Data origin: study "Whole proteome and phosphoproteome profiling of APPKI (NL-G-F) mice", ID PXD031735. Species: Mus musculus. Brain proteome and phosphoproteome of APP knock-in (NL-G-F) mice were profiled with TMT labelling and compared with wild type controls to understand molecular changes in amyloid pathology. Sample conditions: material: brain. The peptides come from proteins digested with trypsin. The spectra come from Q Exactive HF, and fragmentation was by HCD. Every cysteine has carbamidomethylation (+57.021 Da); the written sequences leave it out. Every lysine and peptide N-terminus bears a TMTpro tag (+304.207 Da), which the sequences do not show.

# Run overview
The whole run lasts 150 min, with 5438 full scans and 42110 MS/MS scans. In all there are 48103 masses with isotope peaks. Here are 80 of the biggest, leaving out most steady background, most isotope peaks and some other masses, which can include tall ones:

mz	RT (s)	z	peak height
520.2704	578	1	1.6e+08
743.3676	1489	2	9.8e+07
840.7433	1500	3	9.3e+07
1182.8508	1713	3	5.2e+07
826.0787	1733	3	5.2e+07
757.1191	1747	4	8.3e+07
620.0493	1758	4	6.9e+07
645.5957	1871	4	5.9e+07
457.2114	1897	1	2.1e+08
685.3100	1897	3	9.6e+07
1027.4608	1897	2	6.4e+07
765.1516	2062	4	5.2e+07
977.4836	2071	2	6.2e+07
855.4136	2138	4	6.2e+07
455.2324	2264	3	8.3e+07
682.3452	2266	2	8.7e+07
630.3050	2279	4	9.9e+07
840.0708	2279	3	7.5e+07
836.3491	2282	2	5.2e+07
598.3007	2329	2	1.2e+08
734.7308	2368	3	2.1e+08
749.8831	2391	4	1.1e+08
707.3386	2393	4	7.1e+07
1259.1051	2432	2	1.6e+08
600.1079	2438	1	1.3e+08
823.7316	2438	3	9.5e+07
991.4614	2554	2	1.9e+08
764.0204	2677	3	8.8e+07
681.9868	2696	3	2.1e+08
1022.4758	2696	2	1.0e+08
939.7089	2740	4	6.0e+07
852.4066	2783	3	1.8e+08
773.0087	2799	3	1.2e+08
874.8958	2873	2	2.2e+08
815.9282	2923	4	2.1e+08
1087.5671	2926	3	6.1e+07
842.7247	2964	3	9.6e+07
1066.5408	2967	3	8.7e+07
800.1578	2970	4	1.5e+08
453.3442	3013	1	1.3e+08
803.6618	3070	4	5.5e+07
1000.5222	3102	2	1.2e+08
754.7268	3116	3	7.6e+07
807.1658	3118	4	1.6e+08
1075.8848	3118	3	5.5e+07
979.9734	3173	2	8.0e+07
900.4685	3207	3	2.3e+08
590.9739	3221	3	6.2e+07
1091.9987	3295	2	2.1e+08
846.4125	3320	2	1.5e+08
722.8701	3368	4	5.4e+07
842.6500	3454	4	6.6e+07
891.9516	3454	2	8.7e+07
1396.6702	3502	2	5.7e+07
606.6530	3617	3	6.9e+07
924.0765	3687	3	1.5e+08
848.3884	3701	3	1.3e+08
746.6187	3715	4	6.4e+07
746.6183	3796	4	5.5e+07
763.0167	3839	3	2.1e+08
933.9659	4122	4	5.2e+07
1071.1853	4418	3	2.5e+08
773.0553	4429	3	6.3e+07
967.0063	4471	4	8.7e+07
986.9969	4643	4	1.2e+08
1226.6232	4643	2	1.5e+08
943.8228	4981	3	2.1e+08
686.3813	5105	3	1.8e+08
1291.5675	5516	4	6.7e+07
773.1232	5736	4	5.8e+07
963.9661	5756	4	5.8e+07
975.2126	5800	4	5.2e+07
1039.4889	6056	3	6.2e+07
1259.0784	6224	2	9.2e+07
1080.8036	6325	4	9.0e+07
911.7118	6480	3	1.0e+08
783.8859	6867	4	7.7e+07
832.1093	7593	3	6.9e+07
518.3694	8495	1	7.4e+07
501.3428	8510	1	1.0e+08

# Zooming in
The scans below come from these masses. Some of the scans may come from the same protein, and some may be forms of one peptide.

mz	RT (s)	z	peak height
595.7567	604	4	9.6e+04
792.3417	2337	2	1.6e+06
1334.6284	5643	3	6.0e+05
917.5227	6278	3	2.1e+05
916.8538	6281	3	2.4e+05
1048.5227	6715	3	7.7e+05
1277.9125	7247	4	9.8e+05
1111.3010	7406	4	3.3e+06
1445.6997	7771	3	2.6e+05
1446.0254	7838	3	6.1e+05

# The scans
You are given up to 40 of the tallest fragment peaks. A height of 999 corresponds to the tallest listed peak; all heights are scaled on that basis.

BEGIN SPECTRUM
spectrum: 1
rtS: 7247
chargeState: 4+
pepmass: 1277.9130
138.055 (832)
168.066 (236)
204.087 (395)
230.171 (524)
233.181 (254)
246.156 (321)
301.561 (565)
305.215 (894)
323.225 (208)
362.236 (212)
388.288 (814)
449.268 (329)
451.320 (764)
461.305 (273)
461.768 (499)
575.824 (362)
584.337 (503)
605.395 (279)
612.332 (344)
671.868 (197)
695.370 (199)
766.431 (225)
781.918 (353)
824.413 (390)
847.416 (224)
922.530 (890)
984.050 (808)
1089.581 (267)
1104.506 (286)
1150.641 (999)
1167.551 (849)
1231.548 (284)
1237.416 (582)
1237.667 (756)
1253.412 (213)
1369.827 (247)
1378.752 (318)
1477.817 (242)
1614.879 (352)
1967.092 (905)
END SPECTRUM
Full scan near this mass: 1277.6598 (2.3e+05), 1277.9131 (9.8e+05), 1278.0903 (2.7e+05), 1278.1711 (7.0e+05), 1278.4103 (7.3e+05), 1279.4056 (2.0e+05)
What each peak is: 451.320 (y(1) +K), 766.431 (y(4) +GEE), 922.530 (y(5) +R), 461.768 (y(5)++), 1150.641 (y(7) +ID), 575.824 (y(7)++), 1378.752 (y(9) +ID), 1477.817 (y(10) +V), 1614.879 (y(11) +H), 1967.092 (y(15)), 984.050 (y(15)++), 1369.827 (y(19)++), 362.236 (b(1) +G), 449.268 (b(2) +S), 612.332 (b(3) +Y), 1231.548 (b(8)), 695.370 (b(4)-CH4SO), 824.413 (b(5)-CH4SO), 1167.551 (b(8)-CH4SO), 584.337 (a(3)), 305.215 (whole tag)
Top candidate: GSYM[+15.9949]EVEDNRS[+79.9663]QVETEDLILKPGVVHVIDIDRGEEK at M+1
ID confidence: about even
Could also be: GSYM[+15.9949]EVEDNRSQVET[+79.9663]EDLILKPGVVHVIDIDRGEEK at M+1, less likely
Localization is not certain.
Protein: Aquaporin-4 (Aqp4, P55088)

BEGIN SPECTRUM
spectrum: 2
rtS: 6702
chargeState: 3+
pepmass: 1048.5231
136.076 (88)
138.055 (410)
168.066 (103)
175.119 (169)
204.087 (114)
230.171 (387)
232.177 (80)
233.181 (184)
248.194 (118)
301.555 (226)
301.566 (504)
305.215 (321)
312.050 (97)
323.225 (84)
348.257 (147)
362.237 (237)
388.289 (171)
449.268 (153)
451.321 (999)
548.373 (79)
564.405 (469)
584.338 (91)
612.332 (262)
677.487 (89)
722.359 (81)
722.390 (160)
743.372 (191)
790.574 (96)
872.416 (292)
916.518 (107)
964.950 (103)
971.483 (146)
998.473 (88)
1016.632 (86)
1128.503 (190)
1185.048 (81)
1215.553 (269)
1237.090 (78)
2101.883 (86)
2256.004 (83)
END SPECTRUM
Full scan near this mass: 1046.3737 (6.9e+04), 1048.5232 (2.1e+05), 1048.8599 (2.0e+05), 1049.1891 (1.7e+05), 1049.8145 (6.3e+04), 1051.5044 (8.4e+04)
What each peak is: 451.321 (y(1) +K), 564.405 (y(2) +L), 677.487 (y(3) +I), 790.574 (y(4) +L), 722.390 (y(9)++), 362.237 (b(1) +G), 449.268 (b(2) +S), 612.332 (b(3) +Y), 743.372 (b(4) +M), 872.416 (b(5) +E), 971.483 (b(6) +V), 1215.553 (b(8) +ED), 964.950 (b(14)++), 1016.632 (y(6)-H2O), 2256.004 (b(17)-H3PO4), 1128.503 (b(17)-H3PO4++), 1185.048 (b(18)-H3PO4++), 584.338 (a(3)), 136.076 (Y immonium), 305.215 (whole tag)
Top candidate: GSYMEVEDNRSQVET[+79.9663]EDLILK
ID confidence: highly likely
Could also be: GSYMEVEDNRS[+79.9663]QVETEDLILK, less likely
Localization is not certain.
Protein: Aquaporin-4 (Aqp4, P55088)

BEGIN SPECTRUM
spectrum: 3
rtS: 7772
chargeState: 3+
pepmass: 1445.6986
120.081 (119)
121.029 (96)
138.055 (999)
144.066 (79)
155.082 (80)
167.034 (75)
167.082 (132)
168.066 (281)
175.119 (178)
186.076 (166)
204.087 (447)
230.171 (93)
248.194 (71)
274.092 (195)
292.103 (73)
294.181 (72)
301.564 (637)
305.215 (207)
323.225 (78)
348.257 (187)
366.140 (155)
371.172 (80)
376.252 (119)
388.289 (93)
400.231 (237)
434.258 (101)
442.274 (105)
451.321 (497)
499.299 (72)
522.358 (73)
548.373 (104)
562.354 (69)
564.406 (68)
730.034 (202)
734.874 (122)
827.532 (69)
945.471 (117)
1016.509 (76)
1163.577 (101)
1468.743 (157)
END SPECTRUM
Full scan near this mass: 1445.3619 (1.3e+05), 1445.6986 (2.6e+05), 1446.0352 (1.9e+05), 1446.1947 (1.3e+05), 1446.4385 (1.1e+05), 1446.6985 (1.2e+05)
What each peak is: 175.119 (y(1) +R), 400.231 (y(3) +PQ), 499.299 (y(4) +V), 1468.743 (y(14)), 734.874 (y(14)++), 442.274 (b(1) +H), 945.471 (b(7)), 1016.509 (b(8) +A), 1163.577 (b(9) +F), 120.081 (F immonium), 305.215 (whole tag)
Top candidate: HSSSGGQAFPS[+79.9663]PGFLVIS[+79.9663]PSAFTAAPPEGTSSSNIVPQR at M+1
ID confidence: less likely
Could also be: HSSSGGQAFPS[+79.9663]PGFLVISPS[+79.9663]AFTAAPPEGTSSSNIVPQR at M+1, less likely; HSSSGGQAFPS[+79.9663]PGFLVISPSAFT[+79.9663]AAPPEGTSSSNIVPQR at M+1, less likely; HSSSGGQAFPSPGFLVIS[+79.9663]PS[+79.9663]AFTAAPPEGTSSSNIVPQR at M+1, less likely
Localization is not certain.
Protein: Lysosomal-trafficking regulator (Lyst, P97412), if the peptide is right

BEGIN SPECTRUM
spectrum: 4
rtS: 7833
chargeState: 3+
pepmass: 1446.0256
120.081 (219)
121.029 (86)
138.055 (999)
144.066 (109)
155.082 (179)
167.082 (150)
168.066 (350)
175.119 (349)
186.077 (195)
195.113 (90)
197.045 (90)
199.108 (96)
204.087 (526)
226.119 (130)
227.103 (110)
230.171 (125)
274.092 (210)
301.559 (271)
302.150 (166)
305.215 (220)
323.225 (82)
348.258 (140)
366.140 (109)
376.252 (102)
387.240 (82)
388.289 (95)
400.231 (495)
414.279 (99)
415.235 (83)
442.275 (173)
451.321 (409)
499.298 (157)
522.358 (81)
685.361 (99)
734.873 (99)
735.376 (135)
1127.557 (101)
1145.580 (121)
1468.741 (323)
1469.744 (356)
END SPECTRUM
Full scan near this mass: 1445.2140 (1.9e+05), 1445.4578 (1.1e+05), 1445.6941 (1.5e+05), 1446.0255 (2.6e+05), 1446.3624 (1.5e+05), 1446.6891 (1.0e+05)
What each peak is: no ion series assigned
Top candidate: no confident match

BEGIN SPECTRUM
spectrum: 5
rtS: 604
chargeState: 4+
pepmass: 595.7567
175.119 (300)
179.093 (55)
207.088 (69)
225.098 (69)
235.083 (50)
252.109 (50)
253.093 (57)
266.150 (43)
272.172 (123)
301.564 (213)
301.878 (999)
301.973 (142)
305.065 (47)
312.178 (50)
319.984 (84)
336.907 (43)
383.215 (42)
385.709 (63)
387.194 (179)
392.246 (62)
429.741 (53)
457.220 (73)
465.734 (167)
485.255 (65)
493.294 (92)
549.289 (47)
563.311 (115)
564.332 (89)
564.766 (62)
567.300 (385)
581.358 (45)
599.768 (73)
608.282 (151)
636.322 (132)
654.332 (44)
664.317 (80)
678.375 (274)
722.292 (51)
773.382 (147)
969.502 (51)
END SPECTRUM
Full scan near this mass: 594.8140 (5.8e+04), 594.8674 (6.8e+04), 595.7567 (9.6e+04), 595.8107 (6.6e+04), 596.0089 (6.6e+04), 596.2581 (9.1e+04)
What each peak is: 175.119 (y(1) +R), 312.178 (y(2) +H), 383.215 (y(3) +A), 567.300 (y(5) +PS), 392.246 (b(1) +S), 493.294 (b(2) +T), 564.332 (b(3) +A), 678.375 (b(4) +N), 465.734 (b(6)++ +HD), 549.289 (y(5)-H2O), 636.322 (y(6)-H3PO4), 773.382 (y(7)-H3PO4), 387.194 (y(7)-H3PO4++), 969.502 (y(9)-H3PO4), 485.255 (y(9)-H3PO4++), 457.220 (b(6)-NH3++), 564.766 (b(8)-H2O++), 608.282 (b(9)-H3PO4++), 225.098 (internal HD-CO), 252.109 (internal NH), 253.093 (internal HD), 305.065 (internal HS[+79.9663])
Top candidate: STANHDSES[+79.9663]PVHS[+79.9663]PSAHR
ID confidence: more likely than not
Could also be: STANHDS[+79.9663]ESPVHS[+79.9663]PSAHR, less likely
Localization is not certain.
Protein: Lysosomal-trafficking regulator (Lyst, P97412)

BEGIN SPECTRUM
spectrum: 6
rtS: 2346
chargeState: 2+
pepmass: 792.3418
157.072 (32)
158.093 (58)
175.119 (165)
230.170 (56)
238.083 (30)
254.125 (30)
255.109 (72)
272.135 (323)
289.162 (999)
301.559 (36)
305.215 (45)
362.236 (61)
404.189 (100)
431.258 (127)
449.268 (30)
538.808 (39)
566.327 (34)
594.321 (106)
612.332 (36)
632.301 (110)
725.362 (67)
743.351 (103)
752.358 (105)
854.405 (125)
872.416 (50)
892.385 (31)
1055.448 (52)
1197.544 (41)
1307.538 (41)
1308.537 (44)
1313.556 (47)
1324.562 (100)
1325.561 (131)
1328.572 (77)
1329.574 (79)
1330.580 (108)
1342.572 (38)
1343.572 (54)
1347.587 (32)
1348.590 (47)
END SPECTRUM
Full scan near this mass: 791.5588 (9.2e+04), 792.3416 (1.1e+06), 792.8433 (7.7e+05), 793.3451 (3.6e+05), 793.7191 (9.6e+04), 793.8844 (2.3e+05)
What each peak is: 175.119 (y(1) +R), 289.162 (y(2) +N), 404.189 (y(3) +D), 632.301 (y(5) +VE), 892.385 (y(7) +ME), 1055.448 (y(8) +Y), 362.236 (b(1) +G), 158.093 (y(1)-NH3), 272.135 (y(2)-NH3), 431.258 (b(2)-H3PO4), 594.321 (b(3)-H3PO4), 725.362 (b(4)-H3PO4), 854.405 (b(5)-H3PO4), 1197.544 (b(8)-H3PO4), 743.351 (prec-H3PO4++), 305.215 (whole tag)
Top candidate: GS[+79.9663]YMEVEDNR
ID confidence: almost certain
Protein: Aquaporin-4 (Aqp4, P55088)

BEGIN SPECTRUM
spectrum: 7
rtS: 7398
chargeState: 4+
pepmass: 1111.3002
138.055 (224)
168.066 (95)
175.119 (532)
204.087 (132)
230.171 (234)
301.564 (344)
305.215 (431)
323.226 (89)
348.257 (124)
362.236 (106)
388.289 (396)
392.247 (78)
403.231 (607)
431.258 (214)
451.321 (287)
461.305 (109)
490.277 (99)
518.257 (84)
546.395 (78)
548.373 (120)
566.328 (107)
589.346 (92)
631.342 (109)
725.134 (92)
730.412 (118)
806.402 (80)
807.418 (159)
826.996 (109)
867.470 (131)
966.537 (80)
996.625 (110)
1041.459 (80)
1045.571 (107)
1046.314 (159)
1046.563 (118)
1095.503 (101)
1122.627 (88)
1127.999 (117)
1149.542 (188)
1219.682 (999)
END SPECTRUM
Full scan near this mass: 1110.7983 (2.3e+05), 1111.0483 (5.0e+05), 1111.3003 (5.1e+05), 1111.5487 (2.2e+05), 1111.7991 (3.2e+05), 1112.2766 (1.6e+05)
What each peak is: 175.119 (y(1) +R), 403.231 (y(3) +ID), 518.257 (y(4) +D), 631.342 (y(5) +I), 730.412 (y(6) +V), 867.470 (y(7) +H), 966.537 (y(8) +V), 1122.627 (y(10) +GV), 1219.682 (y(11) +P), 362.236 (b(1) +G), 431.258 (b(2)-H3PO4), 490.277 (internal PGVVH), 546.395 (internal LK), 589.346 (internal PGVVHV), 305.215 (whole tag)
Top candidate: GS[+79.9663]Y[+79.9663]M[+15.9949]EVEDNRSQVETEDLILKPGVVHVIDIDR at M+2
ID confidence: less likely
Could also be: GS[+79.9663]YM[+15.9949]EVEDNRS[+79.9663]QVETEDLILKPGVVHVIDIDR at M+2, less likely; GS[+79.9663]YM[+15.9949]EVEDNRSQVET[+79.9663]EDLILKPGVVHVIDIDR at M+2, less likely
Localization is not certain.
Protein: Aquaporin-4 (Aqp4, P55088)

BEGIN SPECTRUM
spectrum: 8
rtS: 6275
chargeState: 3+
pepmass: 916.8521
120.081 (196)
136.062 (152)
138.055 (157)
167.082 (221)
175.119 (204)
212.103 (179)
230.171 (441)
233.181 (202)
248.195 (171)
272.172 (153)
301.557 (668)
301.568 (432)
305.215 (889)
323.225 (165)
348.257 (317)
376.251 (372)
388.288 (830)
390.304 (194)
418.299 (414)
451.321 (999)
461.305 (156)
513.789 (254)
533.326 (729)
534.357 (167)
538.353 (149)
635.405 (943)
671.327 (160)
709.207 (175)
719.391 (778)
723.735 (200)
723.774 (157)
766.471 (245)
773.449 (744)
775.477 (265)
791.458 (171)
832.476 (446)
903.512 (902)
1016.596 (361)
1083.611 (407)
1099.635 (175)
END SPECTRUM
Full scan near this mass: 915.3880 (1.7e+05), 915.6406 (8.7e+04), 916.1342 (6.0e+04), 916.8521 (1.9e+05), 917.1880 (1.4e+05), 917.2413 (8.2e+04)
What each peak is: 451.321 (y(1) +K), 538.353 (y(2) +S), 635.405 (y(3) +P), 418.299 (b(1) +L), 533.326 (b(2) +D), 719.391 (b(4) +GE), 832.476 (b(5) +L), 903.512 (b(6) +A), 1016.596 (b(7) +I), 775.477 (b(9)++ +TK), 791.458 (y(5)-H3PO4), 1099.635 (b(8)-H2O), 766.471 (b(9)-H2O++), 390.304 (a(1)), 212.103 (internal PN), 534.357 (internal TK), 305.215 (whole tag)
Top candidate: LDGELAITKPNVSS[+79.9663]PSK
ID confidence: more likely than not
Could also be: LDGELAITKPNVS[+79.9663]SPSK, less likely
Localization is not certain.
Protein: EH domain-binding protein 1 (Ehbp1, Q69ZW3)

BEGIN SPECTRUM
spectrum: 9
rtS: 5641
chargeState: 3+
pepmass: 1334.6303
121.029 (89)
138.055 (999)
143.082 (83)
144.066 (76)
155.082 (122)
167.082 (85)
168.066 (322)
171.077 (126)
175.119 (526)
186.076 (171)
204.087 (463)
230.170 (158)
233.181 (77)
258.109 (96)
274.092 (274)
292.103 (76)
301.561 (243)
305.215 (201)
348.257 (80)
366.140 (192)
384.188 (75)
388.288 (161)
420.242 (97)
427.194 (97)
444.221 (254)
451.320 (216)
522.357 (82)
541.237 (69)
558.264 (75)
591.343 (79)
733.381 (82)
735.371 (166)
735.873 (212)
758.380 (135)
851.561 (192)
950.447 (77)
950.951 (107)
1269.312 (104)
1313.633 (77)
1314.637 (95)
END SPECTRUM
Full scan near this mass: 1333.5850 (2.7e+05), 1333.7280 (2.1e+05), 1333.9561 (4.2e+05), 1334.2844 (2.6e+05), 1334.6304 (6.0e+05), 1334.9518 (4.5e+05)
What each peak is: 175.119 (y(1) +R), 444.221 (y(4) +PGD), 558.264 (y(5) +N), 758.380 (y(7) +SI), 1313.633 (y(12)), 735.371 (y(13)++ +R), 851.561 (b(2) +NK), 427.194 (y(4)-NH3), 541.237 (y(5)-NH3), 258.109 (internal EGA), 305.215 (whole tag), 735.873 (y(13)++ 13C), 1314.637 (y(12) 13C)
Top candidate: NKPS[+79.9663]VLEDS[+79.9663]SFEGAEGDRPEVTESINPGDR at M+2
ID confidence: less likely
Could also be: NKPS[+79.9663]VLEDSS[+79.9663]FEGAEGDRPEVTESINPGDR at M+2, less likely; NKPSVLEDS[+79.9663]S[+79.9663]FEGAEGDRPEVTESINPGDR at M+2, less likely
Localization is not certain.
Protein: Lysosomal-trafficking regulator (Lyst, P97412), if the peptide is right

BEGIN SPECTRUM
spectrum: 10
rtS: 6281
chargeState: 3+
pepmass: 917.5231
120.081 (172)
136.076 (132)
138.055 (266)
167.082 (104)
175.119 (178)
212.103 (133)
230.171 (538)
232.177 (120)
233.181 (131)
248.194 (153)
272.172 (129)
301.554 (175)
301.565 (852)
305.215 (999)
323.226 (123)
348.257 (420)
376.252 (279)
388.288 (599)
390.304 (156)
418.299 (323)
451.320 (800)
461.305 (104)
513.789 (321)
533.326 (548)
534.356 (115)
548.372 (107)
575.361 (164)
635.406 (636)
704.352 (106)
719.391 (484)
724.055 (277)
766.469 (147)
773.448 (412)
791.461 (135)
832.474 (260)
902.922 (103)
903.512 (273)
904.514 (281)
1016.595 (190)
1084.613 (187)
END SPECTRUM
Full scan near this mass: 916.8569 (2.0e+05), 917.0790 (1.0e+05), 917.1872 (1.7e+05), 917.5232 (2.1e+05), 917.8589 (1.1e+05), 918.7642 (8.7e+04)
What each peak is: 451.320 (y(1) +K), 635.406 (y(3) +PS), 418.299 (b(1) +L), 533.326 (b(2) +D), 719.391 (b(4) +GE), 832.474 (b(5) +L), 903.512 (b(6) +A), 1016.595 (b(7) +I), 791.461 (y(5)-H3PO4), 766.469 (b(9)-H2O++), 390.304 (a(1)), 305.215 (whole tag), 904.514 (b(6) 13C)
Top candidate: LDGELAITKPNVSS[+79.9663]PSK at M+2
ID confidence: more likely than not
Could also be: LDGELAITKPNVS[+79.9663]SPSK at M+2, less likely
Localization is not certain.
Protein: EH domain-binding protein 1 (Ehbp1, Q69ZW3)

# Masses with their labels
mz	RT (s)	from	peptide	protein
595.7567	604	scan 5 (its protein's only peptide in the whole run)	STANHDSES[+79.9663]PVHS[+79.9663]PSAHR (site uncertain)	Lyst (rests on one peptide)
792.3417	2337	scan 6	GS[+79.9663]YMEVEDNR	Aqp4
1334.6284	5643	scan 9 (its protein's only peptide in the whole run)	NKPS[+79.9663]VLEDS[+79.9663]SFEGAEGDRPEVTESINPGDR at M+2 (only a guess)	Lyst, if the peptide is right (rests on one peptide)
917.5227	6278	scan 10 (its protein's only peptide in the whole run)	LDGELAITKPNVSS[+79.9663]PSK at M+2 (site uncertain)	Ehbp1 (rests on one peptide)
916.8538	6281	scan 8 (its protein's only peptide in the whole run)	LDGELAITKPNVSS[+79.9663]PSK (site uncertain)	Ehbp1 (rests on one peptide)
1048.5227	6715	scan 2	GSYMEVEDNRSQVET[+79.9663]EDLILK (site uncertain)	Aqp4
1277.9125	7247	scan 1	GSYM[+15.9949]EVEDNRS[+79.9663]QVETEDLILKPGVVHVIDIDRGEEK at M+1 (site uncertain)	Aqp4
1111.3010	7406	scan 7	GS[+79.9663]Y[+79.9663]M[+15.9949]EVEDNRSQVETEDLILKPGVVHVIDIDR at M+2 (site uncertain)	Aqp4
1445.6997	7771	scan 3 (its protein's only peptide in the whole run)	HSSSGGQAFPS[+79.9663]PGFLVIS[+79.9663]PSAFTAAPPEGTSSSNIVPQR at M+1 (only a guess)	Lyst, if the peptide is right (rests on one peptide)
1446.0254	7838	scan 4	unknown	-

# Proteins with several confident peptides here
- Scans 1, 2, 6 and 7: 4 peptides of Aquaporin-4 (Aqp4, P55088). These scans cover residues 275-310 of its 323 residues.